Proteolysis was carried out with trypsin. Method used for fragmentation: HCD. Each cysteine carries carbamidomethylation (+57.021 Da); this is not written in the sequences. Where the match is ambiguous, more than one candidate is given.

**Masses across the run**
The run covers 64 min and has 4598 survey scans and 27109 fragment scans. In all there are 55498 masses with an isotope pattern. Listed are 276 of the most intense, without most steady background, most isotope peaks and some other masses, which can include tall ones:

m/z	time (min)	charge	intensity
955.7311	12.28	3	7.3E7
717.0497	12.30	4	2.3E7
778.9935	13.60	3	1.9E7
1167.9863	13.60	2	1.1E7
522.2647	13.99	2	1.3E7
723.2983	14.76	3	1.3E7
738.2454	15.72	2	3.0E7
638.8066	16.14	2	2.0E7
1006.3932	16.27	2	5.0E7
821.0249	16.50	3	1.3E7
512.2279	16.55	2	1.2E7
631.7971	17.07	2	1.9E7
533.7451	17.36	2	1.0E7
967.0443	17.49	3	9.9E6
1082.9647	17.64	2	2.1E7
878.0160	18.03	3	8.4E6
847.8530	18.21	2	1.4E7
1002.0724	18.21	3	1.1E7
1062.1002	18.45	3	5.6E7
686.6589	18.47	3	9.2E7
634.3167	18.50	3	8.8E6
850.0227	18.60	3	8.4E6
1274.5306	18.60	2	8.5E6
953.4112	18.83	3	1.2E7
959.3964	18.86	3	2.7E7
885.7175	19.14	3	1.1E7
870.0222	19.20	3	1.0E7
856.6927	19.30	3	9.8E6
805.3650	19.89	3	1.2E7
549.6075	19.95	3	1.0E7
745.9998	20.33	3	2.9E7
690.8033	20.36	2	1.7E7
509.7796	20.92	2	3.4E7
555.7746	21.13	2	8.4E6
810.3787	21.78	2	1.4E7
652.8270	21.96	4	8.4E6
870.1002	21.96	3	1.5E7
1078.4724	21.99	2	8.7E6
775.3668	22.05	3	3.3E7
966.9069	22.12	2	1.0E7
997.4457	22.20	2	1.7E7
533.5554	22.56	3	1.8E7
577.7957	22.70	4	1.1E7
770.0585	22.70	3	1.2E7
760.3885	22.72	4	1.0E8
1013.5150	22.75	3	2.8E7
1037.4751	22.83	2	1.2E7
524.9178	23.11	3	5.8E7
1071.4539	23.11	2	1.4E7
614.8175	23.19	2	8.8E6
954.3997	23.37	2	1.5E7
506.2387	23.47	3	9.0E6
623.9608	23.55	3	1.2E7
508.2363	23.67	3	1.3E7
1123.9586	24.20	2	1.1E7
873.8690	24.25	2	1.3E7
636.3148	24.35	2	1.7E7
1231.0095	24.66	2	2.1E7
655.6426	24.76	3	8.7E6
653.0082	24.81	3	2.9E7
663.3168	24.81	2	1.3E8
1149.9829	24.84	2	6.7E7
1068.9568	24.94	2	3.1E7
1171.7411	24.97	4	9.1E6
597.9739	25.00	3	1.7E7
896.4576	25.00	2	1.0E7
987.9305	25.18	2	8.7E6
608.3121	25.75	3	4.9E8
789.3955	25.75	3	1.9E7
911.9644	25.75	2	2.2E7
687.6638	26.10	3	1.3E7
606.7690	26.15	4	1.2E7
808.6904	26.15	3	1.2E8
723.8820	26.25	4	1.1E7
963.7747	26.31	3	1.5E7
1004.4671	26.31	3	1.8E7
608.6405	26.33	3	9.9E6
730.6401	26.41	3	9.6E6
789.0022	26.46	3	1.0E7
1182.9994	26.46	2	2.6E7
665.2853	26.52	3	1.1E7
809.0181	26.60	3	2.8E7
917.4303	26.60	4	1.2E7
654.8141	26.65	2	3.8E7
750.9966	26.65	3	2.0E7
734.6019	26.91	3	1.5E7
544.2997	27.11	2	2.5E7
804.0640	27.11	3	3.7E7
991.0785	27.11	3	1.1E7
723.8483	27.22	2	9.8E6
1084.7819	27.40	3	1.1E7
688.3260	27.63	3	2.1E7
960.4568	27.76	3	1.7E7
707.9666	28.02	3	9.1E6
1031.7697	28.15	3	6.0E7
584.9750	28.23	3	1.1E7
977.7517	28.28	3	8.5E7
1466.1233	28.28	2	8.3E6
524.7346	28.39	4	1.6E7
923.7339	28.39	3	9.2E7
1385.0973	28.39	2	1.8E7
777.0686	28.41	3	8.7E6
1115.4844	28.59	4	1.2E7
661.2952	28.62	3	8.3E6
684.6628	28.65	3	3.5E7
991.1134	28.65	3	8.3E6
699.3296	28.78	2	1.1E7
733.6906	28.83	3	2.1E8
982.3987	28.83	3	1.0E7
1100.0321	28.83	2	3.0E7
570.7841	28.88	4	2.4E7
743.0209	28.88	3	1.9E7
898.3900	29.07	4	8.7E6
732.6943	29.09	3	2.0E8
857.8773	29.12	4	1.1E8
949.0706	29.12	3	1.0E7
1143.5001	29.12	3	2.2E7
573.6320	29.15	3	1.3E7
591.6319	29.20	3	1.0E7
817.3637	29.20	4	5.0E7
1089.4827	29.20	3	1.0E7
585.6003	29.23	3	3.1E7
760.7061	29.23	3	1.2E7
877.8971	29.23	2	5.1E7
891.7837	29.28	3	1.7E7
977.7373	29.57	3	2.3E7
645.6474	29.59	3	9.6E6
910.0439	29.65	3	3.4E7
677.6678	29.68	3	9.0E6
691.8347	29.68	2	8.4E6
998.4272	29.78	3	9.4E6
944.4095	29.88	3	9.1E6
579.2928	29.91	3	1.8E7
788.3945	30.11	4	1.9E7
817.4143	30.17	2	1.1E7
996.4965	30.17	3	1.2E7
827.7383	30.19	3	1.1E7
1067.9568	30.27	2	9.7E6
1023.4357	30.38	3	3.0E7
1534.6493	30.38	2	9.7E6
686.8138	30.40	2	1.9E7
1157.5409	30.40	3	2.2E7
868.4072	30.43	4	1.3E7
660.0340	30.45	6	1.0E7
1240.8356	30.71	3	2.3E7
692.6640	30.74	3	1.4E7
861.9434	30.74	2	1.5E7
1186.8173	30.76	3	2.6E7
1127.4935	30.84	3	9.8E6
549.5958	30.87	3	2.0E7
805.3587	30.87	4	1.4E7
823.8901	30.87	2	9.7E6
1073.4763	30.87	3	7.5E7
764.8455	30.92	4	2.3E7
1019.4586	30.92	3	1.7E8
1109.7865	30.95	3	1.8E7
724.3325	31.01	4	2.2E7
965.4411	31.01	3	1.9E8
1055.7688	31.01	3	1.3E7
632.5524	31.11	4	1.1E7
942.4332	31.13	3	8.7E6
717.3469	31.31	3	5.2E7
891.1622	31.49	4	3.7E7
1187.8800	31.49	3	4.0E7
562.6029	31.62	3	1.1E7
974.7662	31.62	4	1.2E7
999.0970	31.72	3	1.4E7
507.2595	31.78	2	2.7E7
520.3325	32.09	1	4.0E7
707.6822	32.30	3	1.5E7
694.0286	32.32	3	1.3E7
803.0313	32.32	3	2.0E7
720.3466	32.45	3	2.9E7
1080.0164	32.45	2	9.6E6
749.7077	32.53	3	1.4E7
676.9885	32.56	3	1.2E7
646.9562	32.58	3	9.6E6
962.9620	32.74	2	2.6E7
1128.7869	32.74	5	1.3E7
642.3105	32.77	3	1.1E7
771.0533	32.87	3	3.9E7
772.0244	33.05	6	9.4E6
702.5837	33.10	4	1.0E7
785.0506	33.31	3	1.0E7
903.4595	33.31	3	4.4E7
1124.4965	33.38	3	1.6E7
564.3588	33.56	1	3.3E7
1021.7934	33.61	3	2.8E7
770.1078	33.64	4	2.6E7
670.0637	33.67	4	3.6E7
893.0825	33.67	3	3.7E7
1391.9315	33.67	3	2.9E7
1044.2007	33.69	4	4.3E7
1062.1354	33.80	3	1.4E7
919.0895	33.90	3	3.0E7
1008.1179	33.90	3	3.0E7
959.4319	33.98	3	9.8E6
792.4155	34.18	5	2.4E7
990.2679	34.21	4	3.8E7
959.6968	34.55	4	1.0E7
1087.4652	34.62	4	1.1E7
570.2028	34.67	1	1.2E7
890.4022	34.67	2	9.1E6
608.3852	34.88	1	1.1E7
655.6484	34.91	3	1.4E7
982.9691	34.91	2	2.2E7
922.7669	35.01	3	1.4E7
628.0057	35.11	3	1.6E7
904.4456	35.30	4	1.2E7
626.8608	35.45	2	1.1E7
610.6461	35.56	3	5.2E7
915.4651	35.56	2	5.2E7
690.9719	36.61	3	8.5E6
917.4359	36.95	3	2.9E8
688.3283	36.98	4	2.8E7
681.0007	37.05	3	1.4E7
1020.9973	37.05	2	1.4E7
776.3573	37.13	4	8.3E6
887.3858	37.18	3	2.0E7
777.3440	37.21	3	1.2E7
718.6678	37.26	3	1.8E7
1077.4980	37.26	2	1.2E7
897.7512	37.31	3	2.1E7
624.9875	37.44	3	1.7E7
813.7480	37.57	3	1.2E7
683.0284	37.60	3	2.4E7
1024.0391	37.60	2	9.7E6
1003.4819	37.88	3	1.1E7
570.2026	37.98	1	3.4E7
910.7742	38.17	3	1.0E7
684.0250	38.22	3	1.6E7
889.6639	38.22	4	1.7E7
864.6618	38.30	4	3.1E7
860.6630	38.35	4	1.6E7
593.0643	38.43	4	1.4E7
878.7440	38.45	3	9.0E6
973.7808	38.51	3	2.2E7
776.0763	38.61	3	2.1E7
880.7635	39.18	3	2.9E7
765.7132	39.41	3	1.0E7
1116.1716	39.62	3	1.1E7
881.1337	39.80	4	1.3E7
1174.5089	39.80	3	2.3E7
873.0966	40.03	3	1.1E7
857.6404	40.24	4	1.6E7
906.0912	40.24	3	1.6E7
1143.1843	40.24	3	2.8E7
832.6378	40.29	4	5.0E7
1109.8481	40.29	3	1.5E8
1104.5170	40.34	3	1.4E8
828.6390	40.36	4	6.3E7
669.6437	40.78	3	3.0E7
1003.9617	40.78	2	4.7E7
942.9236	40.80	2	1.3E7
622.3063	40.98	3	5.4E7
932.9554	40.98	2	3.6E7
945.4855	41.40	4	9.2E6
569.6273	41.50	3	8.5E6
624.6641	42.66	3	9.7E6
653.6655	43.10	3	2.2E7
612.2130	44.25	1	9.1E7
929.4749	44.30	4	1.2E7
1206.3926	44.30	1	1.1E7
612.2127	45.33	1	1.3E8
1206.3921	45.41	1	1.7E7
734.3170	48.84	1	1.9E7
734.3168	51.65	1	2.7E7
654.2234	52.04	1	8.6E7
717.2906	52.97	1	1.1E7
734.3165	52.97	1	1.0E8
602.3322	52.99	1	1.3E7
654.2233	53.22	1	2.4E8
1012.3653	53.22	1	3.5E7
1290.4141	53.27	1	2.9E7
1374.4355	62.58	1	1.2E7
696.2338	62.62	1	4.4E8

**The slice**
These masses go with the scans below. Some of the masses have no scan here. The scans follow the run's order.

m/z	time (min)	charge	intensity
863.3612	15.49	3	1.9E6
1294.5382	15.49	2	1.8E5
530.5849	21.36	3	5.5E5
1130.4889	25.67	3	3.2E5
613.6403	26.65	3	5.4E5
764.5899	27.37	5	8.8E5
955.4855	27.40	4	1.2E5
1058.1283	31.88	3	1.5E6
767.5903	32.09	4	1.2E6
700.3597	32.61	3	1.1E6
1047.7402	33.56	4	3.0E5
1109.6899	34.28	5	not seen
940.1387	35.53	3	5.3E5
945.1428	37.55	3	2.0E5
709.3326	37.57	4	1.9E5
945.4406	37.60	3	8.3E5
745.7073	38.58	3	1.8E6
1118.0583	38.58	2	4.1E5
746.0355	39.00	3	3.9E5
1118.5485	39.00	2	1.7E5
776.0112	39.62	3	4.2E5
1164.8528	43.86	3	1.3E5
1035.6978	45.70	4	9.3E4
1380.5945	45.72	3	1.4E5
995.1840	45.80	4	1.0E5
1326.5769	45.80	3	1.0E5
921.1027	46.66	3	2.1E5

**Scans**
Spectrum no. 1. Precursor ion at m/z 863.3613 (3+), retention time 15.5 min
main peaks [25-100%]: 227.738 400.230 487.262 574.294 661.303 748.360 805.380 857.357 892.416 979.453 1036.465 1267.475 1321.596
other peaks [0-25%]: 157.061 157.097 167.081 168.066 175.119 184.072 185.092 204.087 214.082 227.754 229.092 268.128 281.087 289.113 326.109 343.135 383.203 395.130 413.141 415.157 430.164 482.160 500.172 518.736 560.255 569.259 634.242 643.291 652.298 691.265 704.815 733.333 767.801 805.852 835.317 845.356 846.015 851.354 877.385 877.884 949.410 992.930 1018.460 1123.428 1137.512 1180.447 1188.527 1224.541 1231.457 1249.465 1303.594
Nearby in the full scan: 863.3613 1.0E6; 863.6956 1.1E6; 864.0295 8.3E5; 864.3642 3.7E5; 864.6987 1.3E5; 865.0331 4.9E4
Ranked matches: {"GGGGNSSSSGSGSGSGSPSTGSSGSSSSPGAR": "confident"}
Annotated peaks: y15^2 at 661.303, y9 at 805.380, y4 at 400.230, y12 at 1036.465, b17 at 1267.475, y10 at 892.416, precursor-H2O^3 at 857.357, y15 at 1321.596, y6 at 574.294, y5 at 487.262, y8 at 748.360, y13 at 1137.512, b17-H2O at 1249.465, y1 at 175.119, y4-NH3 at 383.203, y14 at 1224.541, int. SP-CO at 157.097, y15-H2O^2 at 652.298, int. SP at 185.092, int. SP-H2O at 167.081, b6-NH3 at 413.141, b5-NH3 at 326.109, y21^2 M+1 at 877.884, y23^2 at 949.410, y17^2 at 733.333, y13^2 at 569.259, b16 at 1180.447, b6 at 430.164, b15 at 1123.428, y12-H2O at 1018.460, y15-H2O at 1303.594, b11 at 835.317, y16^2 at 704.815, y24^2 at 992.930, b7-NH3 at 500.172, y21^2 at 877.385, int. NSS at 289.113, b4 at 229.092, y13-H2O^2 at 560.255, b5 at 343.135, b9 at 691.265, y12^2 at 518.736

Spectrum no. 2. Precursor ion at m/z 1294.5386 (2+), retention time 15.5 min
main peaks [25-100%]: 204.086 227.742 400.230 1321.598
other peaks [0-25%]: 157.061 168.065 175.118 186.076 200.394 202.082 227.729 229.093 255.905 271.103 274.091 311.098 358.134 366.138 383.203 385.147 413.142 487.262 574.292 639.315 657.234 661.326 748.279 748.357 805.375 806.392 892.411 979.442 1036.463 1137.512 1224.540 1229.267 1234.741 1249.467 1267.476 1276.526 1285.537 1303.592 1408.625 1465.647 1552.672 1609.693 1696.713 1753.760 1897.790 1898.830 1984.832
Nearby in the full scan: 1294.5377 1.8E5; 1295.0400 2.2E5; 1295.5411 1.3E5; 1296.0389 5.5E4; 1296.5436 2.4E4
The same neutral mass as scan 1, at another charge and at about the same time. Shared peaks include that scan's y6, y8, y9, y10, y12, y13, y14 and y15.
Ranked matches: {"GGGGNSSSSGSGSGSGSPSTGSSGSSSSPGAR": "confident"}
Annotated peaks: y15 at 1321.598, y4 at 400.230, y12 at 1036.463, y4-NH3 at 383.203, y5 at 487.262, y21 at 1753.760, y9 at 805.375, y17 at 1465.647, precursor-H2O^2 at 1285.537, y10 at 892.411, y7 at 661.326, y19 at 1609.693, y1 at 175.118, y13 at 1137.512, y16 at 1408.625, y18 at 1552.672, y15-H2O at 1303.592, y8 at 748.357, y6 at 574.292, y11 at 979.442, y24 at 1984.832, b17-H2O at 1249.467, y23 at 1897.790, b17 at 1267.476, b4 at 229.093, y14 at 1224.540, y20 at 1696.713, b10 at 748.279, b6-NH3 at 413.142, int. NS at 202.082

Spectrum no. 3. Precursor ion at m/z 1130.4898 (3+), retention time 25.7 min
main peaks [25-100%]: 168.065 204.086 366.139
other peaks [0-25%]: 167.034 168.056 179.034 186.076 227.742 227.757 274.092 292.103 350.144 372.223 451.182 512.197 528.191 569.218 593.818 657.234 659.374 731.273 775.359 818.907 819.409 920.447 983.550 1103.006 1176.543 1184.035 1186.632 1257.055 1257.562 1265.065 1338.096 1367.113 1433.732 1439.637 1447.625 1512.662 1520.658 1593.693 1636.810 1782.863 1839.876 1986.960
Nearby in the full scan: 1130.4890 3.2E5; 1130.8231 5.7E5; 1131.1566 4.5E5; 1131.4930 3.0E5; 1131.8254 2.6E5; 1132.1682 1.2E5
Ranked matches: {"YTADPNITSVGPAK, glycosylated (about 1956 Da of glycan, composition uncertain)": "fairly confident"}
Annotated peaks: HexNAc oxonium at 204.086, HexHexNAc oxonium at 366.139, HexNAc-2H2O oxonium at 168.065, HexNAc-H2O oxonium at 186.076, Y1 at 1636.810, HexHexNAcFuc oxonium at 512.197, Y1+Fuc at 1782.863, y4 at 372.223, Y0 at 1433.732, Y2 at 1839.876, y7 at 659.374, Y1^2 M+1 at 819.409, Hex2HexNAc oxonium at 528.191, Y2^2 at 920.447, y10 at 983.550, Y1^2 at 818.907, b7 at 775.359, b4 at 451.182

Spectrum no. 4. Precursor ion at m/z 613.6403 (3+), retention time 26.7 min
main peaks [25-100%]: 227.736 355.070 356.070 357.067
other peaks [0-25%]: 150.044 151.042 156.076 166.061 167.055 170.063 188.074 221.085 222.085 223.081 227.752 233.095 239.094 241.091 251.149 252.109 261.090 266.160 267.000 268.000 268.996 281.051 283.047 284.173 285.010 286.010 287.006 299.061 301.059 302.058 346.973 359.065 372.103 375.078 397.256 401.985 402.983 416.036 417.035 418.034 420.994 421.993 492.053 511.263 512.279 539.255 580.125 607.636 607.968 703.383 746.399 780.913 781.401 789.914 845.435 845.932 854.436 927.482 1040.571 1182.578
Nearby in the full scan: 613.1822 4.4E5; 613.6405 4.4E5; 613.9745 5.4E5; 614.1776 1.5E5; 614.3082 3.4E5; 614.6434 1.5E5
Ranked matches: {"MESSINHISQTVDIHK": "confident"}
Annotated peaks: y14^2 at 789.914, a2 at 233.095, b2 at 261.090, y15^2 at 854.436, precursor-NH3^3 at 607.968, y8 at 927.482, y2 at 284.173, precursor-H2O^3 at 607.636, y14-NH3^2 at 781.401, y3 at 397.256, y15-H2O^2 M+1 at 845.932, y15-H2O^2 at 845.435, y13^2 at 746.399, y2-H2O at 266.160, y4 at 512.279, y14-H2O^2 at 780.913, y9 at 1040.571

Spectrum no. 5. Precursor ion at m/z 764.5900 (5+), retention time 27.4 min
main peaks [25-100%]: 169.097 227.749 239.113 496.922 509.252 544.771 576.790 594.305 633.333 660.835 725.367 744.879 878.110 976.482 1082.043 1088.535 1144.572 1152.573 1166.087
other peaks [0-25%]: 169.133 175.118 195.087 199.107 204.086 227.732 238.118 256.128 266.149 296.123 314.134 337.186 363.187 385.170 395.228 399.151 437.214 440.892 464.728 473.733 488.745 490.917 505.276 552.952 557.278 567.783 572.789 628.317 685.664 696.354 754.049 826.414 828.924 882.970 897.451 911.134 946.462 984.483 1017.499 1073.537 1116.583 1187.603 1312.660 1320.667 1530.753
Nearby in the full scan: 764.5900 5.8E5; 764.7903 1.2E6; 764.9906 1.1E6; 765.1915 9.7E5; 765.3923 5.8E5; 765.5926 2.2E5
Ranked matches: {"THPTPVPSEAAVPQRPVPEGDPAPAPAPASATPATSGHR": "confident"}
Annotated peaks: y16^2 at 744.879, y7 at 725.367, y16^3 at 496.922, y27^3 at 878.110, y14^2 at 660.835, int. PA at 169.097, b11^2 at 544.771, y12 at 1152.573, b23^2 at 1166.087, b12^2 at 594.305, b21^2 at 1082.043, b2 at 239.113, y12^2 at 576.790, b6 at 633.333, b10^2 at 509.252, b11 at 1088.535, y18^3 at 552.952, int. PAPA at 337.186, y7^2 at 363.187, y18^2 at 828.924, b17^2 at 882.970, b22^3 at 754.049, int. PTPV at 395.228, y8 at 826.414, y10 at 984.483, b9^2 at 473.733, y14 at 1320.667, b12 at 1187.603, y5 at 557.278, b9-H2O^2 at 464.728, b21-NH3^2 at 1073.537, int. PSEA at 385.170, b9 at 946.462, int. PEGD at 399.151, y14^3 at 440.892, y9 at 897.451, int. GH at 195.087, y15^2 at 696.354, int. PAP at 266.149, y1 at 175.118, b4 at 437.214, int. PAPAPA at 505.276, y6 at 628.317, int. PAS at 256.128, b10 at 1017.499, y28^3 at 911.134, int. PSE at 314.134, y12-H2O^2 at 567.783, int. PSE-H2O at 296.123, int. PT at 199.107, int. PAS-H2O at 238.118, y22^3 at 685.664

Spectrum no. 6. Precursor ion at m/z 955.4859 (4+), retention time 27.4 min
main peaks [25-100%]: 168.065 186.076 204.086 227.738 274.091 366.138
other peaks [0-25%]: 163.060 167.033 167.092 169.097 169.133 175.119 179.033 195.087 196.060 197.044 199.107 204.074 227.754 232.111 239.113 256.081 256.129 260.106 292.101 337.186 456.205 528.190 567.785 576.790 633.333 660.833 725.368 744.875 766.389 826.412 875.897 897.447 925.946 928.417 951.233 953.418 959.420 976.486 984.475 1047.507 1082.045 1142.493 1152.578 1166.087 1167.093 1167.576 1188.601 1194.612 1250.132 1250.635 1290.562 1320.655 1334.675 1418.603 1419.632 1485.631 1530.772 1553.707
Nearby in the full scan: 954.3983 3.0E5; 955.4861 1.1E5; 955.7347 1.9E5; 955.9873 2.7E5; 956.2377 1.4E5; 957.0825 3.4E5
Same neutral mass as scan 5, in a different charge state and at about the same time. The peaks in common include that scan's y8, y9, y10, y12, y12^2, y14, y14^2 and y16^2.
Ranked matches: {"THPTPVPSEAAVPQRPVPEGDPAPAPAPASATPATSGHR": "fairly confident"}
Annotated peaks: b2 at 239.113, y12 at 1152.578, y7 at 725.368, b25^2 M+1 at 1250.635, y12^2 at 576.790, y14^2 at 660.833, b23^2 at 1166.087, int. PAPA at 337.186, y16^2 at 744.875, y14 at 1320.655, y10 at 984.475, b25^2 at 1250.132, b21^2 at 1082.045, y1 at 175.119, precursor-NH3^4 at 951.233, y9 at 897.447, y8 at 826.412, b6 at 633.333, int. PAS at 256.129, y12-H2O^2 at 567.785, int. PSEAA at 456.205

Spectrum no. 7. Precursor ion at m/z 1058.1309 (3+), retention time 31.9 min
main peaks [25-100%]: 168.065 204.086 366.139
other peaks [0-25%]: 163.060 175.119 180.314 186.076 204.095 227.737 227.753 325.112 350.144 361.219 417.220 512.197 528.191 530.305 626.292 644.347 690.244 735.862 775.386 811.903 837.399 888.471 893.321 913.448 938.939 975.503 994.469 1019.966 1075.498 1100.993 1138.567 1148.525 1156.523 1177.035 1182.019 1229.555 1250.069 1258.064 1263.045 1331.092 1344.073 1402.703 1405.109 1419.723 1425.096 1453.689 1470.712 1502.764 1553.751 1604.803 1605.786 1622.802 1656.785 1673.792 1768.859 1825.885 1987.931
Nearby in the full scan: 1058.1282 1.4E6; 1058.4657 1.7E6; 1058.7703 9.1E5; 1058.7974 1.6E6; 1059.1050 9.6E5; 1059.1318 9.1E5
Ranked matches: none found

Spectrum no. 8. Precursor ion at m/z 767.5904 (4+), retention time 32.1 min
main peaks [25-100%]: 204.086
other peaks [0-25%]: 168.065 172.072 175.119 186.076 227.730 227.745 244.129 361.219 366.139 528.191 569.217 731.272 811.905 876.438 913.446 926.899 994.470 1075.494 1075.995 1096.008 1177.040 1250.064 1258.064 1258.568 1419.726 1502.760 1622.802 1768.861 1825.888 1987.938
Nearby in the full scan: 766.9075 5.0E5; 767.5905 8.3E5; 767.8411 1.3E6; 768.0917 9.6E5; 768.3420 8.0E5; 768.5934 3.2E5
Ranked matches: unidentified

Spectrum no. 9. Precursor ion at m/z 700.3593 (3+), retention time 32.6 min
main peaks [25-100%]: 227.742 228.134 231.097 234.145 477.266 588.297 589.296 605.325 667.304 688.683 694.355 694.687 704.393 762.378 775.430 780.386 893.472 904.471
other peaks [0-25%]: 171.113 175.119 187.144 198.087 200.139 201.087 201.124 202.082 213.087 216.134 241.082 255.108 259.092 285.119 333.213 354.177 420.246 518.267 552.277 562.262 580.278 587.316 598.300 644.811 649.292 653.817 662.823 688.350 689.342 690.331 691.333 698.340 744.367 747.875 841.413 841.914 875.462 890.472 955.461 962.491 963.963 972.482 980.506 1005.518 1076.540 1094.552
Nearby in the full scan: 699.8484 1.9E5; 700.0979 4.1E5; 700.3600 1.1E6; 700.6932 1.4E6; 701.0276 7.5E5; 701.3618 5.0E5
Ranked matches: {"EEALHSIISNTEAVQGSVSK": "confident"}
Annotated peaks: y8 at 775.430, precursor-NH3^3 at 694.687, y5 at 477.266, y6 at 605.325, y7 at 704.393, precursor-H2O^3 at 694.355, y9 at 904.471, y2 at 234.145, b8 at 893.472, b7-H2O at 762.378, b11-H2O^2 at 589.296, y6-NH3 at 588.297, int. VQ at 228.134, b6 at 667.304, a2 at 231.097, b7 at 780.386, int. VQ-CO at 200.139, b12-H2O^2 at 653.817, b13^2 at 698.340, b8-H2O at 875.462, b6-H2O at 649.292, b13-H2O^2 at 689.342, b12^2 at 662.823, b11^2 at 598.300, b5 at 580.278, b9-H2O at 962.491, b2 at 259.092, y10 at 1005.518, y4 at 420.246, b14^2 at 747.875, int. AV at 171.113, y3 at 333.213, b10 at 1094.552, b9 at 980.506, b10-H2O at 1076.540, b2-H2O at 241.082, y6-H2O at 587.316, y2-H2O at 216.134, int. SN at 202.082, int. EA at 201.087, a5 at 552.277, b5-H2O at 562.262, int. SI at 201.124

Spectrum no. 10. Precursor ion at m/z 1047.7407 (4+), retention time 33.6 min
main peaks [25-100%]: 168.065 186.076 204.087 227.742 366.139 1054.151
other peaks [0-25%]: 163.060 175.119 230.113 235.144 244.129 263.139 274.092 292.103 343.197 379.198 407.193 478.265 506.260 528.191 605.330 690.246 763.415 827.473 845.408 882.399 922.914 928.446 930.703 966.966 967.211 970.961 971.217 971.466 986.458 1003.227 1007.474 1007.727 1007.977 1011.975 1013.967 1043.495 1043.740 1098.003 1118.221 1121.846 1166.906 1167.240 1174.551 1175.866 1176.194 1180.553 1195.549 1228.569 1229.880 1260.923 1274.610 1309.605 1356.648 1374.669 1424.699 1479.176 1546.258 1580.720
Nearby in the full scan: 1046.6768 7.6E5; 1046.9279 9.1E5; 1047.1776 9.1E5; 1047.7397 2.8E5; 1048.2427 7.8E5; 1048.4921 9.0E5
Ranked matches: {"VYSGVVSLSTENIYSFNHTSHPGQVTAVR plus an N-glycan near 1038 Da; its composition is open": "fairly confident"}
Annotated peaks: HexNAc oxonium at 204.087, HexNAc-2H2O oxonium at 168.065, HexHexNAc oxonium at 366.139, HexNAc-H2O oxonium at 186.076, a2 at 235.144, y8 at 827.473, Y1+Fuc^3 M+1 at 1167.240, b5 at 506.260, b2 at 263.139, Hex2HexNAc oxonium at 528.191, int. SGV at 244.129, int. SGVV at 343.197, a5 at 478.265, Y1+Fuc^3 at 1166.906, b6 at 605.330, Y1^3 at 1118.221, a4 at 379.198, y1 at 175.119, b4 at 407.193

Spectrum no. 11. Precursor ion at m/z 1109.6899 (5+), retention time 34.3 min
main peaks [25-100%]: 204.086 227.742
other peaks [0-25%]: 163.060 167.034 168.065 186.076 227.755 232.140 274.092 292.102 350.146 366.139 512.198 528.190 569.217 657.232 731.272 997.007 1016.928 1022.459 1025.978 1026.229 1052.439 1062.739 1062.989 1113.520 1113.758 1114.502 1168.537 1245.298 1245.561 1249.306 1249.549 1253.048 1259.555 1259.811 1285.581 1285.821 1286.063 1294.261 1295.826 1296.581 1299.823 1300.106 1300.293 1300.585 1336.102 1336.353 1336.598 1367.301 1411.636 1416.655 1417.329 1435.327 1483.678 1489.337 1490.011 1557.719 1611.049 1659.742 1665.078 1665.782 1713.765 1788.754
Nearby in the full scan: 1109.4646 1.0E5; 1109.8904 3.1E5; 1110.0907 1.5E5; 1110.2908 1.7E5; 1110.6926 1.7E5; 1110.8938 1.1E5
Ranked matches: none found

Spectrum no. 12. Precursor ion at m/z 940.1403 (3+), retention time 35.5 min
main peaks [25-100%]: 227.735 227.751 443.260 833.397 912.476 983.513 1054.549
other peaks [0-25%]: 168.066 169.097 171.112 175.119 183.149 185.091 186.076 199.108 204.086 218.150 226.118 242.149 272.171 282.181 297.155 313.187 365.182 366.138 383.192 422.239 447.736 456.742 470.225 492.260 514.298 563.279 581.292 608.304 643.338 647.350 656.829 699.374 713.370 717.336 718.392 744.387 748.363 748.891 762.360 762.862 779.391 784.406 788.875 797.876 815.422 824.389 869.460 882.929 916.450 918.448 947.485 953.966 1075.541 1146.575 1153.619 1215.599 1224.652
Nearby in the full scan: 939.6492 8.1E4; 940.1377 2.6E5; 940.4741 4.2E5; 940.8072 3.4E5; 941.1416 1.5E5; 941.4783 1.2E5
Ranked matches: {"PSPTPTPTPAGAAS[Phospho]PLAAVAAPATEAPQAK": "confident"}
Annotated peaks: y9 at 912.476, y4 at 443.260, y11 at 1054.549, y10 at 983.513, b4 at 383.192, b8 at 779.391, y9^2 at 456.742, b6 at 581.292, y12 at 1153.619, b14-H3PO4 at 1215.599, int. PQ at 226.118, y13 at 1224.652, b13 at 1146.575, y5 at 514.298, int. PT at 199.108, int. AAV at 242.149, b12 at 1075.541, int. PATEA at 470.225, int. APQ at 297.155, int. AV at 171.112, b10 at 947.485, y10^2 at 492.260, y6 at 643.338, y7 at 744.387, b2 at 185.091, int. PLA at 282.181, y8 at 815.422, int. PA at 169.097, b6-H2O at 563.279, y2 at 218.150, b4-H2O at 365.182, int. AAVA at 313.187, y9-H2O^2 at 447.736

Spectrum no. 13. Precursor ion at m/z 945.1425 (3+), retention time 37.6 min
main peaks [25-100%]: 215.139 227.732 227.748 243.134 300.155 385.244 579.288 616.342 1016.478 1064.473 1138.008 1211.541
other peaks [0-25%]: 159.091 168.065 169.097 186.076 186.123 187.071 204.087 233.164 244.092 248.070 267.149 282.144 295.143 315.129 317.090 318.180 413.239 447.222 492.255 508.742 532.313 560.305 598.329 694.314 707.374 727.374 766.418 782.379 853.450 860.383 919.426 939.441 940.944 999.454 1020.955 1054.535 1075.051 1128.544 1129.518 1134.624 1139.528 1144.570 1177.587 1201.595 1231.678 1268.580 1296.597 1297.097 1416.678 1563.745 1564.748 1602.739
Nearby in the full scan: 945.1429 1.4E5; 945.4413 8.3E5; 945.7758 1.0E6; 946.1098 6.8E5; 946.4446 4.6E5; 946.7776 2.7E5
Ranked matches: {"QDALWISTSSAGAGGAEPPALSPAPASPAR": "fairly confident"}
Annotated peaks: y13^2 at 616.342, y13 at 1231.678, y8 at 766.418, y9 at 853.450, b17 at 1602.739, y12 at 1134.624, b2 at 244.092, y15-H2O^2 at 707.374, b3 at 315.129, immonium W at 159.091, b6 at 727.374, y6 at 598.329

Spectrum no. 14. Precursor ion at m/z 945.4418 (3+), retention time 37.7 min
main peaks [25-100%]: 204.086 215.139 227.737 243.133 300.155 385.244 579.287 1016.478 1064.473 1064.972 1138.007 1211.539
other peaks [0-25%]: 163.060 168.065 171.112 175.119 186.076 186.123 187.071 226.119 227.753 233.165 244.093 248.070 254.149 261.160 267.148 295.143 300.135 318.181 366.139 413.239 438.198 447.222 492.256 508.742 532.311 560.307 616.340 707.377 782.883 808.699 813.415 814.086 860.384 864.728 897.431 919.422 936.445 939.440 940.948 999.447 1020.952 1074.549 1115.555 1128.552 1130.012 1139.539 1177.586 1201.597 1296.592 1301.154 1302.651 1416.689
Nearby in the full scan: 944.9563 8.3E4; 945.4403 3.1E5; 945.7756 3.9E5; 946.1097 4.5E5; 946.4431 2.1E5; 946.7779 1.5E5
Ranked matches: {"LEGIFFSCSTEFNTGKPPQDSPYGR": "confident"}
Annotated peaks: y9 at 1016.478, b3 at 300.155, y5 at 579.287, y21^2 at 1211.539, b2 at 243.133, y19^2 M+1 at 1064.972, a2 at 215.139, y20^2 at 1138.007, y19^2 at 1064.473, a4 at 385.244, y8 at 919.422, y9^2 at 508.742, y23^2 at 1296.592, b4 at 413.239, int. FF-CO at 267.148, y11 at 1201.597, b5 at 560.307, int. SC at 248.070, int. EGIF at 447.222, y4 at 492.256, precursor-H2O^3 at 939.440, int. FF at 295.143, y18^2 at 1020.952, y17^2 at 940.948, y13 at 1416.689, int. GIF at 318.181, y1 at 175.119, int. PPQD at 438.198, y12 at 1302.651, y23^3 at 864.728, b6 at 707.377, int. GK at 186.123, a5 at 532.311, int. PQ at 226.119, y9-NH3 at 999.447, int. IF at 261.160, int. QD at 244.093, int. IF-CO at 233.165, y16^2 at 897.431, int. EG at 187.071, int. GI at 171.112

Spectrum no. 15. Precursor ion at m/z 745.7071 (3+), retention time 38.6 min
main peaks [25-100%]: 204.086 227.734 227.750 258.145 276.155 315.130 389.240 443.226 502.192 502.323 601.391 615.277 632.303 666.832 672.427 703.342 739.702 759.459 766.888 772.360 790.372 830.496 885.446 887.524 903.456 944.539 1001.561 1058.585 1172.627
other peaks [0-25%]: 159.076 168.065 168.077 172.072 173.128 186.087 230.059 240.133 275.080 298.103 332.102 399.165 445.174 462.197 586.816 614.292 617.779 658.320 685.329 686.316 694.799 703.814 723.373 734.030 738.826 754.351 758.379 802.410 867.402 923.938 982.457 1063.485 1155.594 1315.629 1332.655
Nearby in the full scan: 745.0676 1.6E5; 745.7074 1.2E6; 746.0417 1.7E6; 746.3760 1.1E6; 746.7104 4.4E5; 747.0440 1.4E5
Ranked matches: {"QGEFGLASICNGGGGASAVLIEK": "confident"}
Annotated peaks: y7 at 759.459, y4 at 502.323, b7 at 703.342, y2 at 276.155, y14^2 at 666.832, y10 at 944.539, y11 at 1001.561, b5-NH3 at 502.192, y12 at 1058.585, precursor-H2O^3 at 739.702, y2-H2O at 258.145, y9 at 887.524, y13 at 1172.627, y3 at 389.240, b6 at 632.303, b8-H2O at 772.360, b9-H2O at 885.446, y6 at 672.427, b8 at 790.372, y16^2 at 766.888, b9 at 903.456, y5 at 601.391, y8 at 830.496, b3 at 315.130, b6-NH3 at 615.277, int. CN at 275.080, y14-NH3^2 at 658.320, y14 at 1332.655, y15^2 at 723.373, b7-H2O at 685.329, b2 at 186.087, b7-NH3 at 686.316, y17^2 at 802.410, b3-NH3 at 298.103, int. CNG at 332.102, y14-NH3 at 1315.629, b4 at 462.197, b10 at 1063.485, b6-H2O at 614.292, y13-NH3 at 1155.594, y16-NH3^2 at 758.379, y13^2 at 586.816, int. AS at 159.076, int. NG at 172.072, b4-NH3 at 445.174, b2-H2O at 168.077

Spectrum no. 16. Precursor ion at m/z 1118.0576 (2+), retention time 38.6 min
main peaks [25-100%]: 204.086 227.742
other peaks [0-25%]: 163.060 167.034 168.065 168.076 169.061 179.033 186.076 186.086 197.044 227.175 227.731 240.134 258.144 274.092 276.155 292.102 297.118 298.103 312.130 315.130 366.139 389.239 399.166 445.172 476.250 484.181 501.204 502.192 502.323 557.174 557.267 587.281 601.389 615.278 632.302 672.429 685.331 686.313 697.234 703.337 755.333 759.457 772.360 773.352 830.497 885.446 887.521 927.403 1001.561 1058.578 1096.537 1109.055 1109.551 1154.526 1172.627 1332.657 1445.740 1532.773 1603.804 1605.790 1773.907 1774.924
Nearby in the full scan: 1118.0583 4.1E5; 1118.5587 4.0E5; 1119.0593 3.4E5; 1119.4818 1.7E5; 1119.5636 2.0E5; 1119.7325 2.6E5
Same neutral mass as scan 15, at another charge and at about the same time. Shared peaks include that scan's y6, y7, y8, y9, y11, y12, y13 and y14.
Ranked matches: {"QGEFGLASICNGGGGASAVLIEK": "confident"}
Annotated peaks: b5-NH3 at 502.192, precursor-NH3^2 at 1109.551, y14 at 1332.657, y4 at 502.323, y16 at 1532.773, y2 at 276.155, precursor-H2O^2 at 1109.055, b6-NH3 at 615.278, y17 at 1603.804, b3 at 315.130, y2-H2O at 258.144, y3 at 389.239, b3-NH3 at 298.103, y5 at 601.389, y15 at 1445.740, y12 at 1058.578, b9-H2O at 885.446, b6 at 632.302, b4-NH3 at 445.172, b7-H2O at 685.331, b7 at 703.337, b2-NH3 at 169.061, b7-NH3 at 686.313, b2 at 186.086, y13 at 1172.627, b3-H2O at 297.118, y19 M+1 at 1774.924, y11 at 1001.561, b2-H2O at 168.076, y7 at 759.457, b8-H2O at 772.360, y9 at 887.521, y19 at 1773.907, y6 at 672.429, b8-NH3 at 773.352, b5-H2O at 501.204, int. LI at 227.175, y8 at 830.497

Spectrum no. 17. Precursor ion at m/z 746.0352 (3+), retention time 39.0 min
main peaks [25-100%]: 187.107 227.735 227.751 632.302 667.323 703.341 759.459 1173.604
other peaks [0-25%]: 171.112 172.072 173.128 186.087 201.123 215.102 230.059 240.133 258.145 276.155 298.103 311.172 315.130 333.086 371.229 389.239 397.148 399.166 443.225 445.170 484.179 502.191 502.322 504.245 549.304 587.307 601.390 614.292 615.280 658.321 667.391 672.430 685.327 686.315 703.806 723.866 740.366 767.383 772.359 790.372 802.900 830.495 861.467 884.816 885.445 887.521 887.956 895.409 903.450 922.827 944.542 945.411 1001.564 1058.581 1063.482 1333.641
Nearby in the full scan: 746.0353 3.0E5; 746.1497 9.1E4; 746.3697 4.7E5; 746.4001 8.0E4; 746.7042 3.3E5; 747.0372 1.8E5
Compared with scan 16, this peptide measures about 0.98 Da heavier. The peaks in common include scan 16's y4, y5, y6, y7, y8, y9, y11 and y12. Moved by the same mass: scan 16's y13 to 1173.604, y14 to 1333.641.
Ranked matches: {"QGEFGLASICN[Deamidated]GGGGASAVLIEK": "confident"}
Annotated peaks: y14^2 at 667.323, y13 at 1173.604, y7 at 759.459, b6 at 632.302, b7 at 703.341, y4 at 502.322, y2 at 276.155, y10 at 944.542, b5-NH3 at 502.191, y2-H2O at 258.145, b8 at 790.372, b8-H2O at 772.359, y14 at 1333.641, y11 at 1001.564, y16^2 at 767.383, y3 at 389.239, y9 at 887.521, b9-H2O at 885.445, b2 at 186.087, b9 at 903.450, y15^2 at 723.866, y6 at 672.430, y17^2 at 802.900, y5 at 601.390, precursor-NH3^3 at 740.366, int. CN[Deamidated]G at 333.086, y13^2 at 587.307, y8 at 830.495, b6-NH3 at 615.280, y14-H2O^2 at 658.321, b3 at 315.130, int. SI-CO at 173.128, y12 at 1058.581, b7-H2O at 685.327, int. GL at 171.112, b3-NH3 at 298.103, y19^2 at 887.956, b10 at 1063.482, b4-NH3 at 445.170, b6-H2O at 614.292, int. SI at 201.123, b7-NH3 at 686.315, y3-H2O at 371.229, int. GGG at 172.072

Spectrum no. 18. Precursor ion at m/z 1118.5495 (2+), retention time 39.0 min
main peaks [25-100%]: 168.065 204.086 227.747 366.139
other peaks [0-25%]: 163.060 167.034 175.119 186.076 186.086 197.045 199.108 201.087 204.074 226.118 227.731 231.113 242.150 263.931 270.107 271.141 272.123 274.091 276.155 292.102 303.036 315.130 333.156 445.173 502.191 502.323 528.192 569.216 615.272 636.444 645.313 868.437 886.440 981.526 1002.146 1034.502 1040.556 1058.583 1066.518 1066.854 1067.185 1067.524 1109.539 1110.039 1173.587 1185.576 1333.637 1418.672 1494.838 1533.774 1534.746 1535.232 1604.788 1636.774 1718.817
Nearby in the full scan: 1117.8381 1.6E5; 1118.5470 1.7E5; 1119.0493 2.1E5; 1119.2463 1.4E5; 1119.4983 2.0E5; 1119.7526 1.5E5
Same neutral mass as scan 17, at another charge and at about the same time. The peaks in common include scan 17's b2, b3, y2, y4, y12 and y14.
Ranked matches: {"QGEFGLASICN[Deamidated]GGGGASAVLIEK": "fairly confident"}
Annotated peaks: b5-NH3 at 502.191, y14 at 1333.637, y4 at 502.323, precursor-NH3^2 at 1110.039, y17 at 1604.788, b6-NH3 at 615.272, b3 at 315.130, y12 at 1058.583, precursor-H2O^2 at 1109.539, y2 at 276.155, b2 at 186.086, b4-NH3 at 445.173

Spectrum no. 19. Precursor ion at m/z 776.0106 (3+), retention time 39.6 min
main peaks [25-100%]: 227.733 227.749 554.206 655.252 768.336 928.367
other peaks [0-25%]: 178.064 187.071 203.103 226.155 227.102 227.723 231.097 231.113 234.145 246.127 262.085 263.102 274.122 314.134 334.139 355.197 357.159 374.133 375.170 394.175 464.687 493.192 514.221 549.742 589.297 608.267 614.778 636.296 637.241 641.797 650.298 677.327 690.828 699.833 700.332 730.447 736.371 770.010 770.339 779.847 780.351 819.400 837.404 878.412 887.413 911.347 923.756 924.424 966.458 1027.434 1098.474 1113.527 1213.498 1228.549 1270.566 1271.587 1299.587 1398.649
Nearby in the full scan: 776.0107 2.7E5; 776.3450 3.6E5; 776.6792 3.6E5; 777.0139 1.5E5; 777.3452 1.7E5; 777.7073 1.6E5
Ranked matches: {"KPESFFTEFDAVCLTCCSK": "confident"}
Annotated peaks: y7 at 928.367, y5 at 655.252, y6 at 768.336, y4 at 554.206, b11 at 1299.587, b11^2 at 650.298, y3 at 394.175, b8 at 966.458, y8 at 1027.434, y7^2 at 464.687, b10^2 at 614.778, precursor-NH3^3 at 770.339, y8^2 at 514.221, int. CL-CO at 246.127, b12 at 1398.649, b6 at 736.371, int. FD at 263.102, b10 at 1228.549, y2 at 234.145, b12^2 M+1 at 700.332, b12^2 at 699.833, b5 at 589.297, int. CL at 274.122, int. TE at 231.097, b13^2 M+1 at 780.351, y10 at 1213.498, b7-H2O at 819.400, b13^2 at 779.847, int. CLT at 375.170, b2 at 226.155, y9^2 at 549.742, int. PE at 227.102, b9 at 1113.527, y9 at 1098.474, b12-H2O^2 at 690.828, int. TC at 262.085, b3 at 355.197, precursor-H2O^3 at 770.010, int. FDA at 334.139, y7-NH3 at 911.347, int. TEFD at 493.192, int. PES at 314.134, int. CLT-H2O at 357.159, y5-H2O at 637.241, int. TE-CO at 203.103, int. DA at 187.071, int. PESFF at 608.267, a11 at 1271.587

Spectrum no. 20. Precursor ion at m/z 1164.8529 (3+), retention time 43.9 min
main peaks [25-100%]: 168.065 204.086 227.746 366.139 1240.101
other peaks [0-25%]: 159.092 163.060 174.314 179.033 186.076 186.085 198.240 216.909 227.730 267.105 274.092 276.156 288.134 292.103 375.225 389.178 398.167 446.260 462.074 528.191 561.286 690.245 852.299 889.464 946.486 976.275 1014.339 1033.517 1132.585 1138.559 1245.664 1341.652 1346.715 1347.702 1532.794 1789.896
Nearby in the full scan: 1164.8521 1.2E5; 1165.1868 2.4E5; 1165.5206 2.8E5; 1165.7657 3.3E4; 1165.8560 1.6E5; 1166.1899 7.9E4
Ranked matches: {"NATEAAWWTLVSGGSALDAVEK carrying about 1216 Da of N-glycan of unsettled composition": "fairly confident"}
Annotated peaks: HexNAc oxonium at 204.086, Y1^2 at 1240.101, HexHexNAc oxonium at 366.139, HexNAc-2H2O oxonium at 168.065, y11 at 1033.517, y10 at 946.486, HexNAc-H2O oxonium at 186.076, y12 at 1132.585, Hex2HexNAc oxonium at 528.191, y9 at 889.464, y15 at 1532.794, y2 at 276.156, y4 at 446.260, y13 at 1245.664, y14 at 1346.715, y3 at 375.225, y5 at 561.286, Y0^2 at 1138.559, y17 at 1789.896, Y2^2 at 1341.652, b2 at 186.085, b4-H2O at 398.167, immonium W at 159.092, int. WT at 288.134

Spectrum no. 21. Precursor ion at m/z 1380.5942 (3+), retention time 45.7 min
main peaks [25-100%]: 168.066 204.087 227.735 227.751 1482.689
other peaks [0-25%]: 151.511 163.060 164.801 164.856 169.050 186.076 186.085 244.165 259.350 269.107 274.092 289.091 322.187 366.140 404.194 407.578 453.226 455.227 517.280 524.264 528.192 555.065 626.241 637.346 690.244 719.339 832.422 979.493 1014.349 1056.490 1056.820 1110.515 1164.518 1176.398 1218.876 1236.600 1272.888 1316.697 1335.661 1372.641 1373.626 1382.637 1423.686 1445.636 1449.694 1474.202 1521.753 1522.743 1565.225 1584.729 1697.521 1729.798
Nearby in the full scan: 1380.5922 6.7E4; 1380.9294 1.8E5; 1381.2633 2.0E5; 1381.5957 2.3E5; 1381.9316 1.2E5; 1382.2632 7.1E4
Ranked matches: {"AIHMALN[Glycan:HexNAc2Hex6]CCGIAGGVEQFISDICPK": "fairly confident"}
Annotated peaks: HexNAc oxonium at 204.087, Y1^2 at 1482.689, HexNAc-2H2O oxonium at 168.066, HexNAc-H2O oxonium at 186.076, HexHexNAc oxonium at 366.140, b3 at 322.187, y3 at 404.194, y6 at 719.339, Hex2HexNAc oxonium at 528.192, y2 at 244.165, b4 at 453.226, b5 at 524.264, Y4^3 at 1164.518, y13 at 1449.694, y4 at 517.280, b6 at 637.346, y10 at 1236.600, y7 at 832.422, int. HM at 269.107, y11 at 1335.661, y8 at 979.493, b20-H2O^2 at 1056.490, y20-H2O^2 at 1110.515, int. AGG at 186.085

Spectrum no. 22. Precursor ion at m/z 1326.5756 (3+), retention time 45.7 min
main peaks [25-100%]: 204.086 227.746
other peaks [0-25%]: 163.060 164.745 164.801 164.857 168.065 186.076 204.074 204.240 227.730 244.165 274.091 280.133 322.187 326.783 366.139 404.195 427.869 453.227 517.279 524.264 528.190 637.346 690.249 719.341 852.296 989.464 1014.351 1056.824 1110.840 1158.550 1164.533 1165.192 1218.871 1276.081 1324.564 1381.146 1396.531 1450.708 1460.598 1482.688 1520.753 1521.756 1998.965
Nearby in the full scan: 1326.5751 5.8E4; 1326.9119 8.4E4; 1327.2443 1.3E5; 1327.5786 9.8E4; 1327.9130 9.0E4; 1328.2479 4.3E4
Ranked matches: {"AIHMALN[Glycan:HexNAc2Hex5]CCGIAGGVEQFISDICPK": "fairly confident"}
Annotated peaks: HexNAc oxonium at 204.086, Y1^2 at 1482.688, HexNAc-2H2O oxonium at 168.065, HexHexNAc oxonium at 366.139, HexNAc-H2O oxonium at 186.076, b3 at 322.187, y2 at 244.165, y3 at 404.195, b5 at 524.264, Hex2HexNAc oxonium at 528.190, b4 at 453.227, y4 at 517.279, Y4^3 at 1164.533, Y0^2 at 1381.146, y6 at 719.341, b6 at 637.346

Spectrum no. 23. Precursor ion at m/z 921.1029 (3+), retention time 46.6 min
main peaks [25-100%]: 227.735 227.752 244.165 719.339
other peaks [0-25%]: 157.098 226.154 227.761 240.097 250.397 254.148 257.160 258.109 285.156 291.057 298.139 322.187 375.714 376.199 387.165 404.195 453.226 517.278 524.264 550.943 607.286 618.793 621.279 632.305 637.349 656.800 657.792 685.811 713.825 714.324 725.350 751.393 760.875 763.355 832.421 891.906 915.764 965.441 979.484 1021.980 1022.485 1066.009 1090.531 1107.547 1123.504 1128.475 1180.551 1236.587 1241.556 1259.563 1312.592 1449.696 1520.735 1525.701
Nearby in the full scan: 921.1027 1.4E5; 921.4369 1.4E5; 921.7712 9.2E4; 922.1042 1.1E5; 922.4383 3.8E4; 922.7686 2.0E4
Ranked matches: {"AIHMALNCCGIAGGVEQFISDICPK": "confident"}
Annotated peaks: y6 at 719.339, y2 at 244.165, y3 at 404.195, y10 at 1236.587, y7 at 832.421, b10 at 1128.475, y8 at 979.484, b3 at 322.187, y13 at 1449.696, b5 at 524.264, b15^2 at 763.355, b19^2 M+1 at 1022.485, y9 at 1107.547, y5 at 632.305, b17^2 at 891.906, b18^2 at 965.441, b6 at 637.349, b12^2 at 656.800, y4 at 517.278, b11 at 1241.556, b7 at 751.393, int. EQ-H2O at 240.097, b15 at 1525.701, y14^2 at 760.875, b4 at 453.226, y14 at 1520.735, b12 at 1312.592, int. AGGV at 285.156, b23^2 at 1259.563, b11^2 at 621.279, b19^2 at 1021.980, b7^2 at 376.199, y2-H2O at 226.154, y3-NH3 at 387.165, int. EQ at 258.109, b14^2 at 713.825, y9-NH3 at 1090.531, y10^2 at 618.793, int. GV at 157.098, y13^2 at 725.350

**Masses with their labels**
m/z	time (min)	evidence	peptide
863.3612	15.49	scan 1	GGGGNSSSSGSGSGSGSPSTGSSGSSSSPGAR
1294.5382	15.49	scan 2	GGGGNSSSSGSGSGSGSPSTGSSGSSSSPGAR
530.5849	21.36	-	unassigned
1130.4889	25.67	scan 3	YTADPNITSVGPAK carrying about 1956 Da of N-glycan of unsettled composition
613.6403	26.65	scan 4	MESSINHISQTVDIHK
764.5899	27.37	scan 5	THPTPVPSEAAVPQRPVPEGDPAPAPAPASATPATSGHR
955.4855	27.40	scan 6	THPTPVPSEAAVPQRPVPEGDPAPAPAPASATPATSGHR
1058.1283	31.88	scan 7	unassigned
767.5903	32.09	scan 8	unassigned
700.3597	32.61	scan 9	EEALHSIISNTEAVQGSVSK
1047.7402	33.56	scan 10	VYSGVVSLSTENIYSFNHTSHPGQVTAVR plus an N-glycan near 1038 Da; its composition is open
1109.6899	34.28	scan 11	unassigned
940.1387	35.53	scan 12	PSPTPTPTPAGAAS[Phospho]PLAAVAAPATEAPQAK
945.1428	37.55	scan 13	QDALWISTSSAGAGGAEPPALSPAPASPAR
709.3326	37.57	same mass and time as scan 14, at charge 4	LEGIFFSCSTEFNTGKPPQDSPYGR
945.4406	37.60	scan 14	LEGIFFSCSTEFNTGKPPQDSPYGR
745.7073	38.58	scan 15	QGEFGLASICNGGGGASAVLIEK
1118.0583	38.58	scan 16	QGEFGLASICNGGGGASAVLIEK
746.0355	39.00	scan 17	QGEFGLASICN[Deamidated]GGGGASAVLIEK
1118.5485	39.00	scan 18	QGEFGLASICN[Deamidated]GGGGASAVLIEK
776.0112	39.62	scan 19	KPESFFTEFDAVCLTCCSK
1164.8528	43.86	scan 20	NATEAAWWTLVSGGSALDAVEK plus an N-glycan near 1216 Da; its composition is open
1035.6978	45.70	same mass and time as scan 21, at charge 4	AIHMALN[Glycan:HexNAc2Hex6]CCGIAGGVEQFISDICPK
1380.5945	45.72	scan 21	AIHMALN[Glycan:HexNAc2Hex6]CCGIAGGVEQFISDICPK
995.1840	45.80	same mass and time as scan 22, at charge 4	AIHMALN[Glycan:HexNAc2Hex5]CCGIAGGVEQFISDICPK
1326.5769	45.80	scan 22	AIHMALN[Glycan:HexNAc2Hex5]CCGIAGGVEQFISDICPK
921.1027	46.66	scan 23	AIHMALNCCGIAGGVEQFISDICPK